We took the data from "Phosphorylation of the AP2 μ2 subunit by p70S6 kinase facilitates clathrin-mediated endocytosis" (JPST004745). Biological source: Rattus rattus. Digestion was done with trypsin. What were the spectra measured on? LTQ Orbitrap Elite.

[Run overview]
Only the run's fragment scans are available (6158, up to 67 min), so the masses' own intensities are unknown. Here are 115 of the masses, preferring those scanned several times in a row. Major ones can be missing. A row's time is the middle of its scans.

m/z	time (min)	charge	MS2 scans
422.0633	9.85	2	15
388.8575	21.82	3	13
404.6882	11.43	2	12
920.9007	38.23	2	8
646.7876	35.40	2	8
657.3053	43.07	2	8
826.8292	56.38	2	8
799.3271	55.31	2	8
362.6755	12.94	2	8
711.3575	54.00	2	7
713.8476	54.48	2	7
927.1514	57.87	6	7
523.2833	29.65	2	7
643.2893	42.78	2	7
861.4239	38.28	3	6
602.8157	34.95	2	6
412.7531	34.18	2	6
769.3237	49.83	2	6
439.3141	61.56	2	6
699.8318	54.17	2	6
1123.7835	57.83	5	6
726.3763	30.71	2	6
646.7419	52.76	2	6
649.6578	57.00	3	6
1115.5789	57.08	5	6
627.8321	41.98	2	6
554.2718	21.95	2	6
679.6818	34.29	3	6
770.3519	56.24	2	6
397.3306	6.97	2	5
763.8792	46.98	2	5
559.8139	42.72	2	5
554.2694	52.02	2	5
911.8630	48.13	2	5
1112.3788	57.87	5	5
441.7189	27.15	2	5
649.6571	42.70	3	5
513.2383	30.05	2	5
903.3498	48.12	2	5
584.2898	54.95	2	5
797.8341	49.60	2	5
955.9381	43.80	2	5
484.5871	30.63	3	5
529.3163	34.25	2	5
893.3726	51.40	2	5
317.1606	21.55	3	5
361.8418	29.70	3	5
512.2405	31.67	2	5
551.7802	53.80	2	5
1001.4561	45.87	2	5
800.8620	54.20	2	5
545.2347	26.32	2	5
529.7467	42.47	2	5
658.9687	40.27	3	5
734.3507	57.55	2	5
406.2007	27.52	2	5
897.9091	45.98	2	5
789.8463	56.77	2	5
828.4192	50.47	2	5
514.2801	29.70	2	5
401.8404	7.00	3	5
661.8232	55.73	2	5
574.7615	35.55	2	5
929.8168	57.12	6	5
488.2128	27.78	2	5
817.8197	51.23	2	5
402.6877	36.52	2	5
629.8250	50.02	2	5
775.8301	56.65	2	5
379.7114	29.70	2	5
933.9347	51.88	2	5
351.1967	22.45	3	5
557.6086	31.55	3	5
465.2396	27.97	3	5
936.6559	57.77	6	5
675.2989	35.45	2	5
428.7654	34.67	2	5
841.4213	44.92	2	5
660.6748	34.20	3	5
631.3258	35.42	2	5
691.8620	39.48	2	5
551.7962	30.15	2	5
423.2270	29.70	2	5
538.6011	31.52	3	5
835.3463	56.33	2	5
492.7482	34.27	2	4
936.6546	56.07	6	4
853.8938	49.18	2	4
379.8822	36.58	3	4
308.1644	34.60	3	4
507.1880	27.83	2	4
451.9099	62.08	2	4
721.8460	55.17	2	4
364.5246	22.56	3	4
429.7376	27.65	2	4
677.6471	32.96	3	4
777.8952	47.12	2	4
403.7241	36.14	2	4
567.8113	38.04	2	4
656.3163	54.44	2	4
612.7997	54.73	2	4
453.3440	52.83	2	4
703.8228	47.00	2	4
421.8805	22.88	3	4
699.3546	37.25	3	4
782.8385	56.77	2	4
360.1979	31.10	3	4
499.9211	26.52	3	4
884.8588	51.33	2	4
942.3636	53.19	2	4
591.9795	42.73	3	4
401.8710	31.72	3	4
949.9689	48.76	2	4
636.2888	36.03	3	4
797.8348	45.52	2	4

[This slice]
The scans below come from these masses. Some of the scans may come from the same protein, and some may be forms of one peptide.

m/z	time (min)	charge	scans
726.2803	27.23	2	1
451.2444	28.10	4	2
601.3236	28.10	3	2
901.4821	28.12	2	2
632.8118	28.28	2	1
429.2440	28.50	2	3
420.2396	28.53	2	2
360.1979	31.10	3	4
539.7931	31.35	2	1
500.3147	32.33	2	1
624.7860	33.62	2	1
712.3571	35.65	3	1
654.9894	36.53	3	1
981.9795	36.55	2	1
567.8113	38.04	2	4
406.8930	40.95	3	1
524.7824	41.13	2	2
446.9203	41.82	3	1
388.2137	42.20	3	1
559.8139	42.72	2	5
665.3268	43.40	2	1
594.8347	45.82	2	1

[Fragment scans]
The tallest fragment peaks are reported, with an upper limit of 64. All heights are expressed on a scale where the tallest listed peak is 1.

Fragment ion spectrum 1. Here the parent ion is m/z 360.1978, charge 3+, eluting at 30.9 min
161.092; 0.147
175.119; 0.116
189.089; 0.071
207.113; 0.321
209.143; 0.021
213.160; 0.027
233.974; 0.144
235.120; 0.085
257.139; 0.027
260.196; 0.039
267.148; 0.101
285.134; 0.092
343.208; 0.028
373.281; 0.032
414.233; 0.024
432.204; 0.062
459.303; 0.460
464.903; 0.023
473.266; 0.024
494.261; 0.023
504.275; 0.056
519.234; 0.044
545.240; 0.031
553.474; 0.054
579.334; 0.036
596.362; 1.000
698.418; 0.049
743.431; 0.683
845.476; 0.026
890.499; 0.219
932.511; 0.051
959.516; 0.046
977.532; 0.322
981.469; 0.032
Proposed sequence: TSFFHVK[Carbamidomethyl]R (confidence 0.75); alternatively something else (confidence 0.25)
Protein: AP-2 complex subunit mu (Ap2m1, P84092, Rattus norvegicus), if the peptide is right
Labelled peaks: 161.092 a2, 175.119 y1, 189.089 b2, 257.139 int(FH-CO), 285.134 int(FH), 343.208 y2-NH3, 432.204 int(FFH), 459.303 y3, 519.234 int(SFFH), 579.334 y4-NH3, 596.362 y4, 743.431 y5, 890.499 y6, 959.516 y7-H2O, 977.532 y7

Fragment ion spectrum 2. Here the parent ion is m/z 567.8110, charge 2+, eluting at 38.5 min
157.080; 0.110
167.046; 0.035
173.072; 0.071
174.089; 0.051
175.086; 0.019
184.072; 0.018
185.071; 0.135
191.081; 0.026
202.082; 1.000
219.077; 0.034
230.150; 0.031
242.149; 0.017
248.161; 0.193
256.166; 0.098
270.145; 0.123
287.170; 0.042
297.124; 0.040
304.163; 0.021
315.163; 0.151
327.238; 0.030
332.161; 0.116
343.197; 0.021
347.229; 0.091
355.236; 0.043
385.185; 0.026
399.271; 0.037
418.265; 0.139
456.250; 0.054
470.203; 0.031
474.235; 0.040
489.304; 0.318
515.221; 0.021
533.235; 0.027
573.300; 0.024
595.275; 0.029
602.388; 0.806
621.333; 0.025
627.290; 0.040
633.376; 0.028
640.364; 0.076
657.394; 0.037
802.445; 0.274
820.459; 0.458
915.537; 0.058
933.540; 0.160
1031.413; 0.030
Proposed sequence: SNIW[Dioxidation]LAAVTK (confidence 0.90)
Protein: AP-2 complex subunit mu (Ap2m1, P84092, Rattus norvegicus)
Labelled peaks: 174.089 a2, 184.072 b2-H2O, 202.082 b2, 230.150 y2-H2O, 242.149 int(AAV), 248.161 y2, 256.166 int(LAA), 287.170 a3, 304.163 int(IW[Dioxidation]-CO), 315.163 b3, 332.161 int(IW[Dioxidation]), 343.197 int(AAVT), 347.229 y3, 355.236 int(LAAV), 418.265 y4, 474.235 int(W[Dioxidation]LAA), 489.304 y5, 515.221 b4-H2O, 533.235 b4, 602.388 y6, 802.445 y7-H2O, 820.459 y7, 915.537 y8-H2O, 933.540 y8

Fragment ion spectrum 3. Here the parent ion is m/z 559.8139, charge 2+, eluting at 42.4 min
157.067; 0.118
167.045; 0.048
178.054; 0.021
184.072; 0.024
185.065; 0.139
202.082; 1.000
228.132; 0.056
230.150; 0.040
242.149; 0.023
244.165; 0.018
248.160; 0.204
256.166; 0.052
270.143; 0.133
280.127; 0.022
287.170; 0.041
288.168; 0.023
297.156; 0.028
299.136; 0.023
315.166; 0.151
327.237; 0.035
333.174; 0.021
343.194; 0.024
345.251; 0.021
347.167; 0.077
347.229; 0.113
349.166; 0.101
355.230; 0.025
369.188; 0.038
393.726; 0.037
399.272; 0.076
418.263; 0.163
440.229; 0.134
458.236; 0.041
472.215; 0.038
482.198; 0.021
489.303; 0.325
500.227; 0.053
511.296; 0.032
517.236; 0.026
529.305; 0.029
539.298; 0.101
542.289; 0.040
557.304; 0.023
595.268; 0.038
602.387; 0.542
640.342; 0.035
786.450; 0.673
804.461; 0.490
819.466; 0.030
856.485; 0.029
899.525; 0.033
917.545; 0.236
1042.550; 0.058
Compared with scan 2, this peptide measures about 15.99 Da lighter. The peaks in common include that scan's b2, b3, y2, y3, y4, y5 and y6. Shifted by that mass: that scan's b4 to 517.236, y7 to 804.461, y8 to 917.545.
Proposed sequence: SNIW[Oxidation]LAAVTK (confidence 0.90)
Protein: AP-2 complex subunit mu (Ap2m1, P84092, Rattus norvegicus)
Labelled peaks: 184.072 b2-H2O, 202.082 b2, 228.132 int(NI), 230.150 y2-H2O, 242.149 int(AAV), 248.160 y2, 256.166 int(LAA), 287.170 a3, 297.156 b3-H2O, 315.166 b3, 347.229 y3, 393.726 y7-H2O^2, 418.263 y4, 458.236 int(W[Oxidation]LAA), 489.303 y5, 517.236 b4, 602.387 y6, 786.450 y7-H2O, 804.461 y7, 917.545 y8

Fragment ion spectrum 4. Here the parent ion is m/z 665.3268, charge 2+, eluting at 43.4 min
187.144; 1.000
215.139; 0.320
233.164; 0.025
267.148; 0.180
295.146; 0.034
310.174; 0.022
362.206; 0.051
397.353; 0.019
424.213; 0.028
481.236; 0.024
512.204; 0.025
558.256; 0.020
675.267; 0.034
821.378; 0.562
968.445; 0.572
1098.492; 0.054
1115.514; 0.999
Proposed sequence: TIFFKDD[Dehydrated]GNYK (confidence 0.45); alternatively TIFFKD[Dehydrated]DGNYK (confidence 0.45)
Protein: Green fluorescent protein (GFP, P42212, Aequorea victoria)
Labelled peaks (first sequence): 187.144 a2, 215.139 b2, 310.174 y2, 362.206 b3, 424.213 y3, 481.236 y4, 558.256 y9^2, 675.267 y6-H2O, 821.378 y7, 968.445 y8, 1098.492 y9-NH3, 1115.514 y9

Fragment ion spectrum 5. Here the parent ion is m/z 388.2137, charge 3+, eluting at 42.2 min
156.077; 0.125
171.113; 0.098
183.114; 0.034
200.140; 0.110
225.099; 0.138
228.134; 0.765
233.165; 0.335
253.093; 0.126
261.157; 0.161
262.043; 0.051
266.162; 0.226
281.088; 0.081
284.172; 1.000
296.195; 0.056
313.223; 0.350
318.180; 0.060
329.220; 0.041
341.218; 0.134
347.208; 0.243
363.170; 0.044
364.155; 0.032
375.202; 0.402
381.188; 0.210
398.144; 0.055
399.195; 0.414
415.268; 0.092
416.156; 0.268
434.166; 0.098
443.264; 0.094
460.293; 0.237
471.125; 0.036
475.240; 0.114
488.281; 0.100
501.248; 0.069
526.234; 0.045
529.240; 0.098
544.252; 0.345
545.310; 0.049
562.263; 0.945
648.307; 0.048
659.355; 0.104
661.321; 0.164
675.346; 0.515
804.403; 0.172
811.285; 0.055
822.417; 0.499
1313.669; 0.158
Proposed sequence: IGGLFIYN[Deamidated]HK (confidence 0.99)
Protein: AP-2 complex subunit mu (Ap2m1, P84092, Rattus norvegicus)
Labelled peaks: 171.113 b2, 200.140 a3, 225.099 int(N[Deamidated]H-CO), 228.134 b3, 253.093 int(N[Deamidated]H), 266.162 y2-H2O, 284.172 y2, 313.223 a4, 318.180 int(GLF), 341.218 b4, 375.202 int(GGLF), 381.188 y3-H2O, 399.195 y3, 416.156 int(YN[Deamidated]H), 529.240 int(IYN[Deamidated]H), 544.252 y4-H2O, 562.263 y4, 675.346 y5, 822.417 y6

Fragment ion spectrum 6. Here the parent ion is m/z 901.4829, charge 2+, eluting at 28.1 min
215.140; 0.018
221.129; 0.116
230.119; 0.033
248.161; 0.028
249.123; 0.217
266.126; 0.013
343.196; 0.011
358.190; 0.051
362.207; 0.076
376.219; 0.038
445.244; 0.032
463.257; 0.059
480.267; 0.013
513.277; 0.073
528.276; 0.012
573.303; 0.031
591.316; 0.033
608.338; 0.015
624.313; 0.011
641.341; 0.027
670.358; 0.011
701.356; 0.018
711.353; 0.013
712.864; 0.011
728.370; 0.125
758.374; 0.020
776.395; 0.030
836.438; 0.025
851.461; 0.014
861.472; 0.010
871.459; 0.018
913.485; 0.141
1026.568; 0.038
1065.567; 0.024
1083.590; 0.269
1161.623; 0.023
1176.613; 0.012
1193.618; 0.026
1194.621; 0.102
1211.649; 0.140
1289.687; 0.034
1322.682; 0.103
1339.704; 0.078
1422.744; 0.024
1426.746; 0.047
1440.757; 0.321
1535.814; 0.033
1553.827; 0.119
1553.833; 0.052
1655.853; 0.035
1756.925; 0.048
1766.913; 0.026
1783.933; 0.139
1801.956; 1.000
Proposed sequence: TFITQQGIK[Carbamidomethyl]SQHQTK (confidence 0.90)
Protein: AP-2 complex subunit mu (Ap2m1, P84092, Rattus norvegicus)
Labelled peaks: 215.140 int(IT), 221.129 a2, 248.161 y2, 249.123 b2, 266.126 int(QH), 343.196 int(ITQ), 362.207 b3, 376.219 y3, 445.244 b4-H2O, 463.257 b4, 513.277 y4, 573.303 b5-H2O, 591.316 b5, 624.313 y5-NH3, 641.341 y5, 670.358 y11^2, 701.356 b6-H2O, 728.370 y6, 776.395 b7, 871.459 b8-H2O, 913.485 y7, 1026.568 y8, 1083.590 y9, 1161.623 b10, 1194.621 y10-NH3, 1211.649 y10, 1289.687 b11, 1322.682 y11-NH3, 1339.704 y11, 1422.744 y12-H2O, 1426.746 b12, 1440.757 y12, 1553.833 y13, 1655.853 b14, 1801.956 precursor

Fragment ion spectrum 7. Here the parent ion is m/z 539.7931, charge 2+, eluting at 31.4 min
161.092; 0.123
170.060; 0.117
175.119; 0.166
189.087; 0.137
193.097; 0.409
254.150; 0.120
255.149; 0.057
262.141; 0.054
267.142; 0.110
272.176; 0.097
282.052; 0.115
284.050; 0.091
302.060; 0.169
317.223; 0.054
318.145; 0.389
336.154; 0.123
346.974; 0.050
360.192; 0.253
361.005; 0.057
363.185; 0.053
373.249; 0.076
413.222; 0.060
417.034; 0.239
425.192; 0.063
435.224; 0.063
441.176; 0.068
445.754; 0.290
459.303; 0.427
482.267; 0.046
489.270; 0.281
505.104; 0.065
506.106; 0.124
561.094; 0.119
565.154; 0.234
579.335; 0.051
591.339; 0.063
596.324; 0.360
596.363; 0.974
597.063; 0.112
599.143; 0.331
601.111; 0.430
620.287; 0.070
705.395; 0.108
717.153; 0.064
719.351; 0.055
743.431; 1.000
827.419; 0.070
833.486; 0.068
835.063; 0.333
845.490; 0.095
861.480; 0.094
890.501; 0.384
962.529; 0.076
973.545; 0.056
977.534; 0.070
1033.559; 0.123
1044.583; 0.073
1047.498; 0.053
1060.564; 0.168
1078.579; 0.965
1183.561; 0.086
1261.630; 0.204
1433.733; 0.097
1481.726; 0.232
Proposed sequence: TSFFHVK[Carbamidomethyl]R (confidence 0.90)
Protein: AP-2 complex subunit mu (Ap2m1, P84092, Rattus norvegicus)
Labelled peaks: 161.092 a2, 175.119 y1, 189.087 b2, 318.145 b3-H2O, 336.154 b3, 445.754 y6^2, 459.303 y3, 489.270 y7^2, 579.335 y4-NH3, 596.363 y4, 620.287 b5, 719.351 b6, 743.431 y5, 890.501 y6, 977.534 y7, 1078.579 precursor

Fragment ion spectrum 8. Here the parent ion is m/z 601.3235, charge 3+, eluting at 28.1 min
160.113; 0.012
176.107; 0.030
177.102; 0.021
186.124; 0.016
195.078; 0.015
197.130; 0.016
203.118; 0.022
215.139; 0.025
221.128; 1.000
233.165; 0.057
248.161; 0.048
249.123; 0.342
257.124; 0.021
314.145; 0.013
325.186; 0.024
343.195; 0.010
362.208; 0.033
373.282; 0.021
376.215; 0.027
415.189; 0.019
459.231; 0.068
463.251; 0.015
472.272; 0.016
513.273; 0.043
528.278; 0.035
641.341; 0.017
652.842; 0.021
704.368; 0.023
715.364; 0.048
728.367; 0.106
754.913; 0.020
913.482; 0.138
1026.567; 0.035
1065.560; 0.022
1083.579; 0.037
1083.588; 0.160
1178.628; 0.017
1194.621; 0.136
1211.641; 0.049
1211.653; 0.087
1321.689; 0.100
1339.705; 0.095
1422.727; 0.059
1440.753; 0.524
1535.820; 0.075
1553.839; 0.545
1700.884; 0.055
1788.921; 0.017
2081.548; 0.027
Same neutral mass as scan 6, at another charge and at about the same time. Shared peaks include that scan's y6, y7, y8, y9, y10, y11, y12 and y13.
Proposed sequence: TFITQQGIK[Carbamidomethyl]SQHQTK (confidence 0.90)
Protein: AP-2 complex subunit mu (Ap2m1, P84092, Rattus norvegicus)
Labelled peaks: 197.130 int(IT-H2O), 215.139 int(IT), 221.128 a2, 248.161 y2, 249.123 b2, 257.124 int(QQ), 314.145 int(QQG), 325.186 int(ITQ-H2O), 343.195 int(ITQ), 362.208 b3, 376.215 y3, 415.189 int(TQQG), 463.251 b4, 513.273 y4, 641.341 y5, 728.367 y6, 913.482 y7, 1026.567 y8, 1065.560 y9-H2O, 1083.588 y9, 1194.621 y10-NH3, 1211.653 y10, 1321.689 y11-H2O, 1339.705 y11, 1422.727 y12-H2O, 1440.753 y12, 1535.820 y13-H2O, 1553.839 y13, 1700.884 y14

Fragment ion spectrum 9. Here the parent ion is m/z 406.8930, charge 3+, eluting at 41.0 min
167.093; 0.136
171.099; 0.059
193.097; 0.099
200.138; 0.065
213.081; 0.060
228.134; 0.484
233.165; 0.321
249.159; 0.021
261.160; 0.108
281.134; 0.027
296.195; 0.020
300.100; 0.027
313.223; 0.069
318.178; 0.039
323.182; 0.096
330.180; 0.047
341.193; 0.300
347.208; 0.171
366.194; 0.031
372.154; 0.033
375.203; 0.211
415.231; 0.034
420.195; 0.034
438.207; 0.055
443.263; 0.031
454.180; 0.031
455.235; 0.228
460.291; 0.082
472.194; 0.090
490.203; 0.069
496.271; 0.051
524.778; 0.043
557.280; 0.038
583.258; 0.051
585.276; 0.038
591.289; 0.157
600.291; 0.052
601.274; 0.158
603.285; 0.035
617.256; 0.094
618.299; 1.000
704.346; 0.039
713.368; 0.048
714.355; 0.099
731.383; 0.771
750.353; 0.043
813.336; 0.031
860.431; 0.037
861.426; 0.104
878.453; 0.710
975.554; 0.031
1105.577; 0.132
Compared with scan 5, the neutral mass is about 56.04 Da heavier. Recurring here: scan 5's b3. Shifted by that mass: scan 5's y3 to 455.235, y4 to 618.299, y5 to 731.383, y6 to 878.453.
Proposed sequence: IGGLFIYNH[Carbamidomethyl]K (confidence 0.70); alternatively something else (confidence 0.30)
Protein: AP-2 complex subunit mu (Ap2m1, P84092, Rattus norvegicus), if the peptide is right
Labelled peaks: 171.099 y2^2, 200.138 a3, 228.134 b3, 233.165 int(LF-CO), 261.160 int(LF), 318.178 int(GLF), 323.182 y2-H2O, 341.193 y2, 366.194 y5^2, 375.203 int(GGLF), 438.207 y3-NH3, 455.235 y3, 472.194 int(YNH[Carbamidomethyl]), 496.271 y7^2, 524.778 y8^2, 585.276 int(IYNH[Carbamidomethyl]), 600.291 y4-H2O, 601.274 y4-NH3, 618.299 y4, 714.355 y5-NH3, 731.383 y5, 861.426 y6-NH3, 878.453 y6, 1105.577 y9

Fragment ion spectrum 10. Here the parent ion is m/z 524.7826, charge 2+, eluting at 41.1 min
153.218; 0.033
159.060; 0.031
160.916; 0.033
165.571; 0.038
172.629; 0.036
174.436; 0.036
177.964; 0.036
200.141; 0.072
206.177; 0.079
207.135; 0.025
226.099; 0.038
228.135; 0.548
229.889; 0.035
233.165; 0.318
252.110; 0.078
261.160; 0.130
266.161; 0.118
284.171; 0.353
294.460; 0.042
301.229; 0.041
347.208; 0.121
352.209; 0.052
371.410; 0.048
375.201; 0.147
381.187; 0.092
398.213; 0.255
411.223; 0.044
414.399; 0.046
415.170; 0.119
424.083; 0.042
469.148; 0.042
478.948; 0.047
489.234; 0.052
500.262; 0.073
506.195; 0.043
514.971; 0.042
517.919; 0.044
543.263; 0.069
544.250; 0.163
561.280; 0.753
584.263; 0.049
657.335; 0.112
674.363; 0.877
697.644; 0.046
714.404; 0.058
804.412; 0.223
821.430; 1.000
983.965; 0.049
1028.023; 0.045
Proposed sequence: GGLFIYNHK (confidence 0.99)
Protein: AP-2 complex subunit mu (Ap2m1, P84092, Rattus norvegicus)
Labelled peaks: 200.141 a3, 228.135 b3, 233.165 int(LF-CO), 252.110 int(NH), 261.160 int(LF), 266.161 y2-H2O, 284.171 y2, 347.208 a4, 375.201 b4, 381.187 y3-NH3, 398.213 y3, 411.223 y6^2, 415.170 int(YNH), 544.250 y4-NH3, 561.280 y4, 657.335 y5-NH3, 674.363 y5, 804.412 y6-NH3, 821.430 y6

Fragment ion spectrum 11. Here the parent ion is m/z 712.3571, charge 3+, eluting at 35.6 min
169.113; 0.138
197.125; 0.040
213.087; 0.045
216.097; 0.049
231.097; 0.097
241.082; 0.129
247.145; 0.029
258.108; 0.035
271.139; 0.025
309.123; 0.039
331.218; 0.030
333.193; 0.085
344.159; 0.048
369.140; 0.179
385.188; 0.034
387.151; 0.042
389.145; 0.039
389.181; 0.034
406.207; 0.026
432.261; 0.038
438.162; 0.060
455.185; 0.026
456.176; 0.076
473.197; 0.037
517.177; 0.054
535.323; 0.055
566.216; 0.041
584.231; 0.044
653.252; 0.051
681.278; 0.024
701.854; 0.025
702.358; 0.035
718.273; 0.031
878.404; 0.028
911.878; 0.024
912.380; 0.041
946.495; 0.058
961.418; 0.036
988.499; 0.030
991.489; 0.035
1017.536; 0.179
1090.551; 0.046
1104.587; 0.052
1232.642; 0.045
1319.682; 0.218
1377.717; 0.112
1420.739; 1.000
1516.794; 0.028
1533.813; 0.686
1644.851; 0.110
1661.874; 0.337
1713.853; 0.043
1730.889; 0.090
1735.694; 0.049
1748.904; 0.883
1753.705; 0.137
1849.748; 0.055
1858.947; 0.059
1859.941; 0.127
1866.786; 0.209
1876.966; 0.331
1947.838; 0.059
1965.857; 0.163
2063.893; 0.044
Proposed sequence: EEQSQITSQVTGQIGW[Dioxidation]RR (confidence 0.85); alternatively something else (confidence 0.15)
Protein: AP-2 complex subunit mu (Ap2m1, P84092, Rattus norvegicus)
Labelled peaks: 216.097 int(QS), 231.097 a2, 241.082 b2-H2O, 258.108 int(EQ), 331.218 y2, 344.159 int(QSQ), 369.140 b3-H2O, 387.151 b3, 389.181 int(IGW[Dioxidation]), 456.176 b4-H2O, 473.197 int(EQSQ), 584.231 b5-H2O, 988.499 y8-NH3, 1104.587 y9, 1232.642 y10, 1319.682 y11, 1420.739 y12, 1516.794 y13-NH3, 1533.813 y13, 1644.851 y14-NH3, 1661.874 y14, 1730.889 y15-H2O, 1748.904 y15, 1858.947 y16-H2O, 1859.941 y16-NH3, 1876.966 y16

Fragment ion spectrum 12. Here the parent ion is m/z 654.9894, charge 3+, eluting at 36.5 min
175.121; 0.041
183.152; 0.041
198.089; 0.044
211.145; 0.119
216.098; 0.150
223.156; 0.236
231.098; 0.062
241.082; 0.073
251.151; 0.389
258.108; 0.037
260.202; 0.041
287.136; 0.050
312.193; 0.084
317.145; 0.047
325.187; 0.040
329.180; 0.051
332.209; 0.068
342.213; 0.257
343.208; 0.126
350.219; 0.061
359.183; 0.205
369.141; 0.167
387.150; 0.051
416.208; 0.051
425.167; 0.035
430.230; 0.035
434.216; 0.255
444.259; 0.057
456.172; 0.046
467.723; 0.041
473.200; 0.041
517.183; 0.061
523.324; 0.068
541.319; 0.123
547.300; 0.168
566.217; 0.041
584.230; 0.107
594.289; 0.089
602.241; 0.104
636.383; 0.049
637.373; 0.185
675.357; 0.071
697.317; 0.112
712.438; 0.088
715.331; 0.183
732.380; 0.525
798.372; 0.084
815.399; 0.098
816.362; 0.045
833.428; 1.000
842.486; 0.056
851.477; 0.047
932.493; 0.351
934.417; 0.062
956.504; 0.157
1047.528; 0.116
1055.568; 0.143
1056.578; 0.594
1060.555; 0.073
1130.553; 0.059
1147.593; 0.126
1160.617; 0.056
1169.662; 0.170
Relative to scan 11, the neutral mass is about 172.10 Da lighter. Recurring here: scan 11's b3. Shifted by that mass: scan 11's y9 to 932.493 (y8 here), y10 to 1060.555 (y9 here), y11 to 1147.593 (y10 here).
Proposed sequence: EEQSQITSQVTGQIGW[Oxidation]R (confidence 0.75); alternatively something else (confidence 0.25)
Protein: AP-2 complex subunit mu (Ap2m1, P84092, Rattus norvegicus), if the peptide is right
Labelled peaks: 175.121 y1, 198.089 int(QS-H2O), 216.098 int(QS), 231.098 a2, 241.082 b2-H2O, 258.108 int(EQ), 287.136 int(TGQ), 317.145 int(TSQ), 329.180 int(SQI), 359.183 y2-H2O, 369.141 b3-H2O, 387.150 b3, 416.208 y3-H2O, 430.230 int(SQIT), 434.216 y3, 456.172 b4-H2O, 473.200 int(EQSQ), 547.300 y4, 584.230 b5-H2O, 602.241 b5, 675.357 y5, 697.317 b6-H2O, 715.331 b6, 732.380 y6, 798.372 b7-H2O, 816.362 b7, 833.428 y7, 932.493 y8, 1060.555 y9, 1130.553 b10, 1147.593 y10

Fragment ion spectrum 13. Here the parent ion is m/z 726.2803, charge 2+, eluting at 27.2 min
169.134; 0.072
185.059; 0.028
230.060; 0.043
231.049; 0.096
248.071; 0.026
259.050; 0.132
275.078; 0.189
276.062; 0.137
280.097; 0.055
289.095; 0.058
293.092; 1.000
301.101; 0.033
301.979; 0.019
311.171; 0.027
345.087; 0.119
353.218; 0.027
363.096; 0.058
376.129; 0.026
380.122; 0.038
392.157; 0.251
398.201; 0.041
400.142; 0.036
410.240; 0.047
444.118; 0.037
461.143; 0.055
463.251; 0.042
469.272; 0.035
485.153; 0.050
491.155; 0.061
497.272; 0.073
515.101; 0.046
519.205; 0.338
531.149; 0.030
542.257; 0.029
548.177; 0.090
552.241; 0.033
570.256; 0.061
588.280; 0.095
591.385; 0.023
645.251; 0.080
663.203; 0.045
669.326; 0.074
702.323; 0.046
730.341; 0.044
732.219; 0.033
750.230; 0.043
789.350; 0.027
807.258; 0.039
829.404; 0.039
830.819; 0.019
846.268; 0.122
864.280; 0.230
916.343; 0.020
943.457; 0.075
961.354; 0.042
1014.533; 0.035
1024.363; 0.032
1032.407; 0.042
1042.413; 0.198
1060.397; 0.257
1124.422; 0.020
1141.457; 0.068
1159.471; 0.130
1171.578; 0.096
Proposed sequence: DSC[Carbamidomethyl]QGDSGGPVVC[Carbamidomethyl]N (confidence 0.99)
Protein: Trypsin (P00761, Sus scrofa) (or a close relative), a common contaminant
Labelled peaks: 185.059 b2-H2O, 230.060 int(SC[Carbamidomethyl]-H2O), 248.071 int(SC[Carbamidomethyl]), 275.078 y2-H2O, 276.062 y2-NH3, 289.095 int(C[Carbamidomethyl]Q), 293.092 y2, 311.171 int(GGPV), 345.087 b3-H2O, 353.218 int(GPVV), 363.096 b3, 376.129 int(SC[Carbamidomethyl]Q), 392.157 y3, 461.143 int(C[Carbamidomethyl]QGD), 491.155 b4, 531.149 b5-NH3, 548.177 b5, 588.280 y5, 663.203 b6, 702.323 y7, 732.219 b7-H2O, 750.230 b7, 789.350 y8, 807.258 b8, 846.268 b9-H2O, 864.280 b9, 1032.407 a11, 1060.397 b11, 1141.457 b12-H2O, 1159.471 b12

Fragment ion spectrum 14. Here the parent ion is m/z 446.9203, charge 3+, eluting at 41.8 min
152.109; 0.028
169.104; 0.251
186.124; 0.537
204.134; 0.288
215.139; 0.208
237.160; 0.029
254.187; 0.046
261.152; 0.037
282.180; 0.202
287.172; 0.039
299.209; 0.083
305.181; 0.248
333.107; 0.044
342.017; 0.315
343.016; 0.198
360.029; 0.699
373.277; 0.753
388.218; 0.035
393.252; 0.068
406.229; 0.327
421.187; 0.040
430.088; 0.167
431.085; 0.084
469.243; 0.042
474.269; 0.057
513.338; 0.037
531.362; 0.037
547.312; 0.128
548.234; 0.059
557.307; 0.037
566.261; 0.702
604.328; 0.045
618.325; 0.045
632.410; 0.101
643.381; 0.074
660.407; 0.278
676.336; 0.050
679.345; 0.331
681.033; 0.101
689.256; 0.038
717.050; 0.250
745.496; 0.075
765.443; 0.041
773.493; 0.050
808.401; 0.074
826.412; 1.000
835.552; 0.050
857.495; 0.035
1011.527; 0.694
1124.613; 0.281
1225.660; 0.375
Proposed sequence: LTLK[Carbamidomethyl]FIC[Carbamidomethyl]TTGK (confidence 0.90)
Protein: Green fluorescent protein (GFP, P42212, Aequorea victoria)
Labelled peaks: 186.124 y2-H2O, 204.134 y2, 215.139 b2, 287.172 y3-H2O, 299.209 int(LK[Carbamidomethyl]), 305.181 y3, 388.218 y4-H2O, 406.229 y4, 421.187 int(FIC[Carbamidomethyl]), 513.338 b4, 566.261 y5, 604.328 y10-H2O^2, 632.410 a5, 643.381 b5-NH3, 660.407 b5, 679.345 y6, 745.496 a6, 773.493 b6, 808.401 y7-H2O, 826.412 y7, 1011.527 y8, 1124.613 y9, 1225.660 y10

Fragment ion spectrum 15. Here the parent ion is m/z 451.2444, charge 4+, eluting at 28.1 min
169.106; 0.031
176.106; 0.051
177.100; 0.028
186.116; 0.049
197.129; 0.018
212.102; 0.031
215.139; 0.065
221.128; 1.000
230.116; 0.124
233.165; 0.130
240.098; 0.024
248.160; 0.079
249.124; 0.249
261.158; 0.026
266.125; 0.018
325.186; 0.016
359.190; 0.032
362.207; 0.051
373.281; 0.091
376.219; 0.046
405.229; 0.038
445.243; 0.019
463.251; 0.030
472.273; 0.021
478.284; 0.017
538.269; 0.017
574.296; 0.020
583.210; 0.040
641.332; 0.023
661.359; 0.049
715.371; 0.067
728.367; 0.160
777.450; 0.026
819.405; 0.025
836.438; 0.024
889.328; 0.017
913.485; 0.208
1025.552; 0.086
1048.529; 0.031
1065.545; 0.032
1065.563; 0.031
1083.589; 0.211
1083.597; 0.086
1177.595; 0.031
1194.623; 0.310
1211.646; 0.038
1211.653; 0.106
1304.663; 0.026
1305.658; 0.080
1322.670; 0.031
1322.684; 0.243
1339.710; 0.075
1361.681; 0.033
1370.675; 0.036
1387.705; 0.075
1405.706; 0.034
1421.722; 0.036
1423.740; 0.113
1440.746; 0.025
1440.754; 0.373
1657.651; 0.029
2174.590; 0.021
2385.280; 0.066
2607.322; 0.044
Same neutral mass as scan 8, in a different charge state and at about the same time. Recurring here: scan 8's y3, y5, y6, y7, y9, y10, y11 and y12.
Proposed sequence: TFITQQGIK[Carbamidomethyl]SQHQTK (confidence 0.75); alternatively something else (confidence 0.25)
Protein: AP-2 complex subunit mu (Ap2m1, P84092, Rattus norvegicus), if the peptide is right
Labelled peaks: 197.129 int(IT-H2O), 215.139 int(IT), 221.128 a2, 233.165 int(FI-CO), 248.160 y2, 249.124 b2, 261.158 int(FI), 266.125 int(QH), 359.190 y3-NH3, 362.207 b3, 376.219 y3, 445.243 b4-H2O, 463.251 b4, 538.269 int(K[Carbamidomethyl]SQH), 641.332 y5, 728.367 y6, 913.485 y7, 1083.589 y9, 1194.623 y10-NH3, 1211.646 y10, 1322.684 y11-NH3, 1339.710 y11, 1423.740 y12-NH3, 1440.754 y12

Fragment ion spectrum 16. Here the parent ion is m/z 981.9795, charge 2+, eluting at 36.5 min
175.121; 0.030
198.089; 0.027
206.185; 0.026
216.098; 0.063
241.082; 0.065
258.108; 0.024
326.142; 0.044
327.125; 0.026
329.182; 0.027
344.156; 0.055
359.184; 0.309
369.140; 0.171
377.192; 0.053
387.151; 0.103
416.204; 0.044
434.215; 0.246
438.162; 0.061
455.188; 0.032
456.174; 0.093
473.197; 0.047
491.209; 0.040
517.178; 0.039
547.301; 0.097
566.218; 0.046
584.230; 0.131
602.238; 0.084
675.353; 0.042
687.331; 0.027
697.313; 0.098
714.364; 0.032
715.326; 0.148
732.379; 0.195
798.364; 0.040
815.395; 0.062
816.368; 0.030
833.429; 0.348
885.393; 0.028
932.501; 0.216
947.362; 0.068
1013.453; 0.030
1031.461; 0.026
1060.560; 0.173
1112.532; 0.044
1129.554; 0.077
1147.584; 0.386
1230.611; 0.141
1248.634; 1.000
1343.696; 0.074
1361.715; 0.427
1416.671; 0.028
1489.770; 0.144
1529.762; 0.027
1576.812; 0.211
Compared with scan 11, the neutral mass is about 172.11 Da lighter. Shared peaks include that scan's b3. Moved by the same mass: scan 11's y9 to 932.501 (y8 here), y10 to 1060.560 (y9 here), y11 to 1147.584 (y10 here), y12 to 1248.634 (y11 here), y13 to 1361.715 (y12 here).
Proposed sequence: EEQSQITSQVTGQIGW[Oxidation]R (confidence 0.90)
Protein: AP-2 complex subunit mu (Ap2m1, P84092, Rattus norvegicus)
Labelled peaks: 175.121 y1, 198.089 int(QS-H2O), 216.098 int(QS), 241.082 b2-H2O, 258.108 int(EQ), 329.182 int(SQI), 344.156 int(QSQ), 359.184 y2-H2O, 369.140 b3-H2O, 377.192 y2, 387.151 b3, 416.204 y3-H2O, 434.215 y3, 456.174 b4-H2O, 473.197 int(EQSQ), 547.301 y4, 584.230 b5-H2O, 602.238 b5, 675.353 y5, 687.331 a6, 697.313 b6-H2O, 715.326 b6, 732.379 y6, 798.364 b7-H2O, 816.368 b7, 833.429 y7, 885.393 b8-H2O, 932.501 y8, 1013.453 b9-H2O, 1031.461 b9, 1060.560 y9, 1112.532 b10-H2O, 1129.554 y10-H2O, 1147.584 y10, 1230.611 y11-H2O, 1248.634 y11, 1343.696 y12-H2O, 1361.715 y12, 1416.671 b13, 1489.770 y13, 1529.762 b14, 1576.812 y14

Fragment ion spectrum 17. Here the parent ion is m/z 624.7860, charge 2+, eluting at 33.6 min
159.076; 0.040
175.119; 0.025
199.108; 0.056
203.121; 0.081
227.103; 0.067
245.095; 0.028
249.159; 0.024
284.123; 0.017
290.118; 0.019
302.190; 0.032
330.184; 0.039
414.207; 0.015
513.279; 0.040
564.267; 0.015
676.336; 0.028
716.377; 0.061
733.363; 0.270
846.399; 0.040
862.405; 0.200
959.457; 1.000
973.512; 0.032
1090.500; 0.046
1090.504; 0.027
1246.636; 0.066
Proposed sequence: SAMPEGYVQE[Dehydrated]R (confidence 0.85); alternatively something else (confidence 0.15)
Protein: Green fluorescent protein (GFP, P42212, Aequorea victoria)
Labelled peaks: 159.076 b2, 175.119 y1, 199.108 int(PE-CO), 227.103 int(PE), 284.123 int(PEG), 290.118 b3, 414.207 y3, 513.279 y4, 676.336 y5, 733.363 y6, 862.405 y7, 959.457 y8, 1090.500 y9

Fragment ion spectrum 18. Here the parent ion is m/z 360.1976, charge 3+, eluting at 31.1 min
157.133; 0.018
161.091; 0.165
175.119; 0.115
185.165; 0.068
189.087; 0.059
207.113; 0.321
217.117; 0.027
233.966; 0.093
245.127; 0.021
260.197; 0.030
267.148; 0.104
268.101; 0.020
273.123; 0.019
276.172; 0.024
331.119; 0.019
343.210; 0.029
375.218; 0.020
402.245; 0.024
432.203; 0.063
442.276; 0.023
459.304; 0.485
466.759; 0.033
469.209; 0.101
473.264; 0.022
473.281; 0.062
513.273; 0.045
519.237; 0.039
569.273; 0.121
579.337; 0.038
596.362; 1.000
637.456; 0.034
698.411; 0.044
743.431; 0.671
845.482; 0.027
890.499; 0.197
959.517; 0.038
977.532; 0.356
Same neutral mass as scan 7, in a different charge state and at about the same time. Recurring here: scan 7's b2, y1, y3, y4, y5, y6 and y7.
Proposed sequence: TSFFHVK[Carbamidomethyl]R (confidence 0.75); alternatively something else (confidence 0.25)
Protein: AP-2 complex subunit mu (Ap2m1, P84092, Rattus norvegicus), if the peptide is right
Labelled peaks: 161.091 a2, 175.119 y1, 189.087 b2, 343.210 y2-NH3, 432.203 int(FFH), 442.276 y3-NH3, 459.304 y3, 519.237 int(SFFH), 579.337 y4-NH3, 596.362 y4, 743.431 y5, 890.499 y6, 959.517 y7-H2O, 977.532 y7

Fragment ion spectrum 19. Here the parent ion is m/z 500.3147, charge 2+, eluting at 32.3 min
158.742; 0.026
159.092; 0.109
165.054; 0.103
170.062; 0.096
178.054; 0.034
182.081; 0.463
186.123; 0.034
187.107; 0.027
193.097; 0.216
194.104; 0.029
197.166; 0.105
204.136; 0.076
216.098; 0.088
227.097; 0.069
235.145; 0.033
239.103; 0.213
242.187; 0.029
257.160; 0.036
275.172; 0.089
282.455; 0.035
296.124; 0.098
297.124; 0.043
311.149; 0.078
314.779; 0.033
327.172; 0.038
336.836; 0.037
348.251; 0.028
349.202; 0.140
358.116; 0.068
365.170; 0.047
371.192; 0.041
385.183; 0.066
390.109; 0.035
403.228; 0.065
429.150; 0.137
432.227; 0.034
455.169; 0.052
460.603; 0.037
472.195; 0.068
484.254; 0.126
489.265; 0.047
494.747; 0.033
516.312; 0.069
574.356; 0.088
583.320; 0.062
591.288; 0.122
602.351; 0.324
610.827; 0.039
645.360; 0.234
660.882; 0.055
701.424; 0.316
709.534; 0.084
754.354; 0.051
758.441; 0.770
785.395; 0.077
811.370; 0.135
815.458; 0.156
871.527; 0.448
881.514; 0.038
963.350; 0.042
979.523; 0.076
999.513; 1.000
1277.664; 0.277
Proposed sequence: KLLELQAGK (confidence 0.99)
Protein: Glucosidase 2 subunit beta (Prkcsh, F7EM53, Rattus norvegicus)
Labelled peaks: 186.123 y2-H2O, 187.107 y2-NH3, 204.136 y2, 242.187 b2, 257.160 y3-H2O, 275.172 y3, 371.192 int(ELQ), 403.228 y4, 516.312 y5, 645.360 y6, 758.441 y7, 871.527 y8

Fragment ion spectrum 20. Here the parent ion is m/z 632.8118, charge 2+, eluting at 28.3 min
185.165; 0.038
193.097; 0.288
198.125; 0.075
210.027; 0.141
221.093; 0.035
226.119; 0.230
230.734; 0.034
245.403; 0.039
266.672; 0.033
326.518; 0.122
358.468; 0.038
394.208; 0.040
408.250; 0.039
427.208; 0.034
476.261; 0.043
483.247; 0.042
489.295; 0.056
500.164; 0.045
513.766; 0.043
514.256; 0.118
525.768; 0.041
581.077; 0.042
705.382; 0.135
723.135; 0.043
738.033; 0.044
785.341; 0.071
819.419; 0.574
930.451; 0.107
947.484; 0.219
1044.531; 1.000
Proposed sequence: GYPQNSETGALK (confidence 0.90)
Protein: AP-2 complex subunit mu (Ap2m1, P84092, Rattus norvegicus)
Labelled peaks: 193.097 a2, 198.125 int(PQ-CO), 221.093 b2, 226.119 int(PQ), 489.295 y5, 513.766 y10-H2O^2, 514.256 y10-NH3^2, 705.382 y7, 819.419 y8, 930.451 y9-NH3, 947.484 y9, 1044.531 y10

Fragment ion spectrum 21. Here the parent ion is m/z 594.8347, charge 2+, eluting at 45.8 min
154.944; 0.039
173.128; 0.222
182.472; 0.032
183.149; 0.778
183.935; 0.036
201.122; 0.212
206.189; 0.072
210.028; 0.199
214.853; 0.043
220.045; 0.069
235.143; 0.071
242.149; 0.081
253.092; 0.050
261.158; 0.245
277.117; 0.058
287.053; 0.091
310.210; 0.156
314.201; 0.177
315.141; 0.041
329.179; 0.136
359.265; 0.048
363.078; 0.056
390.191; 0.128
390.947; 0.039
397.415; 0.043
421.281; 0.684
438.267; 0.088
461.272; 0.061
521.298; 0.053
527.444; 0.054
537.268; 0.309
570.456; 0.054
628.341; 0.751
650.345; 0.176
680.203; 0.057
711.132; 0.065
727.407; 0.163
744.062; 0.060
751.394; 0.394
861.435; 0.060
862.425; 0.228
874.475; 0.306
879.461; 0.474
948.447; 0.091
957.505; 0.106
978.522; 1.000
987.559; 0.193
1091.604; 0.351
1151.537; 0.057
Proposed sequence: PLVQTIFEGGK (confidence 0.99)
Protein: Kinesin-like protein KIF2C (Kif2c, Q62909, Rattus norvegicus)
Labelled peaks: 183.149 a2, 261.158 y3, 277.117 int(FE), 310.210 b3, 329.179 int(VQT), 390.191 y4, 438.267 b4, 521.298 b5-H2O, 537.268 y5, 650.345 y6, 751.394 y7, 861.435 y8-H2O, 862.425 y8-NH3, 879.461 y8, 978.522 y9, 1091.604 y10

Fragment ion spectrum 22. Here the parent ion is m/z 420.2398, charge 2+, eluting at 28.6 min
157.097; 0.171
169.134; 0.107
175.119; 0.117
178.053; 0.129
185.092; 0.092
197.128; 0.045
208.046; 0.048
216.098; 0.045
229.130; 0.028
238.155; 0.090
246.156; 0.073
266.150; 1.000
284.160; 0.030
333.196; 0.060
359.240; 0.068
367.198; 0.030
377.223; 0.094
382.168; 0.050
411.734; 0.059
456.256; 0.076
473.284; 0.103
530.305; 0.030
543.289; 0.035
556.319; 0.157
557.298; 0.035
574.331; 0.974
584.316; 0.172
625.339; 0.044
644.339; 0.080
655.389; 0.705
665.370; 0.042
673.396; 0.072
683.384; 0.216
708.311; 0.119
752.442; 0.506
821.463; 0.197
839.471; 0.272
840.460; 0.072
Proposed sequence: SPVT[Dehydrated]NIAR (confidence 0.70); alternatively something else (confidence 0.30)
Protein: AP-2 complex subunit mu (Ap2m1, P84092, Rattus norvegicus), if the peptide is right
Labelled peaks: 157.097 a2, 169.134 int(PV-CO), 175.119 y1, 185.092 b2, 197.128 int(PV), 229.130 y2-NH3, 246.156 y2, 266.150 b3-H2O, 284.160 b3, 359.240 y3, 367.198 b4, 456.256 y4-NH3, 473.284 y4, 556.319 y5, 655.389 y6, 752.442 y7, 839.471 precursor

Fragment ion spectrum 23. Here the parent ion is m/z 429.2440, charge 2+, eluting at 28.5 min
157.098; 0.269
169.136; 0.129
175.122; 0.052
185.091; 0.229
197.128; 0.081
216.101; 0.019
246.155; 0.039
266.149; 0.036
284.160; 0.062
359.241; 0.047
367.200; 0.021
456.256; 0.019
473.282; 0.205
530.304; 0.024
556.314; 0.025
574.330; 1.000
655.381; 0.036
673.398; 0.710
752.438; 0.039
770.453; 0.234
Proposed sequence: SPVTNIAR (confidence 0.99)
Protein: AP-2 complex subunit mu (Ap2m1, P84092, Rattus norvegicus)
Labelled peaks: 157.098 a2, 175.122 y1, 185.091 b2, 197.128 int(PV), 246.155 y2, 266.149 b3-H2O, 284.160 b3, 359.241 y3, 367.200 b4-H2O, 456.256 y4-NH3, 473.282 y4, 556.314 y5-H2O, 574.330 y5, 655.381 y6-H2O, 673.398 y6, 752.438 y7-H2O, 770.453 y7

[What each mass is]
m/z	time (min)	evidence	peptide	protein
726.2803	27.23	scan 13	DSC[Carbamidomethyl]QGDSGGPVVC[Carbamidomethyl]N	Trypsin (P00761) of Sus scrofa (or a close relative), a contaminant
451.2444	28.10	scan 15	TFITQQGIK[Carbamidomethyl]SQHQTK (uncertain)	Ap2m1, if the peptide is right
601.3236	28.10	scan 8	TFITQQGIK[Carbamidomethyl]SQHQTK	Ap2m1
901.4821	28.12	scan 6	TFITQQGIK[Carbamidomethyl]SQHQTK	Ap2m1
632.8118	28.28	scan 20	GYPQNSETGALK	Ap2m1
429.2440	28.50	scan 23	SPVTNIAR	Ap2m1
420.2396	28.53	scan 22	SPVT[Dehydrated]NIAR (uncertain)	Ap2m1, if the peptide is right
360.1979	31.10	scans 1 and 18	TSFFHVK[Carbamidomethyl]R (uncertain)	Ap2m1, if the peptide is right
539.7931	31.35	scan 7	TSFFHVK[Carbamidomethyl]R	Ap2m1
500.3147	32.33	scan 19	KLLELQAGK	Prkcsh
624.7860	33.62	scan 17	SAMPEGYVQE[Dehydrated]R	GFP
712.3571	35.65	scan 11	EEQSQITSQVTGQIGW[Dioxidation]RR	Ap2m1
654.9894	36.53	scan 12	EEQSQITSQVTGQIGW[Oxidation]R (uncertain)	Ap2m1, if the peptide is right
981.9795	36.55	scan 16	EEQSQITSQVTGQIGW[Oxidation]R	Ap2m1
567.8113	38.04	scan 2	SNIW[Dioxidation]LAAVTK	Ap2m1
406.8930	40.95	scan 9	IGGLFIYNH[Carbamidomethyl]K (uncertain)	Ap2m1, if the peptide is right
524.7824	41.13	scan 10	GGLFIYNHK	Ap2m1
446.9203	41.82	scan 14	LTLK[Carbamidomethyl]FIC[Carbamidomethyl]TTGK	GFP
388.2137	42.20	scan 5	IGGLFIYN[Deamidated]HK	Ap2m1
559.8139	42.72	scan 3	SNIW[Oxidation]LAAVTK	Ap2m1
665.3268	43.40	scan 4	TIFFKDD[Dehydrated]GNYK (site uncertain)	GFP
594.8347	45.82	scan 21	PLVQTIFEGGK	Kif2c

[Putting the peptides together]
- Scans 2, 3, 5, 6, 7, 8, 10, 11, 16, 20 and 23: 9 peptides of AP-2 complex subunit mu (Ap2m1, P84092, Rattus norvegicus). These scans cover residues 2-11, 45-70 and 119-163 of its 435 residues. Scans 1, 9, 12, 15, 18 and 22 may belong here too.
- Scans 4, 14 and 17: 3 peptides of Green fluorescent protein (GFP, P42212, Aequorea victoria). These scans cover residues 42-52 and 86-107 of its 238 residues.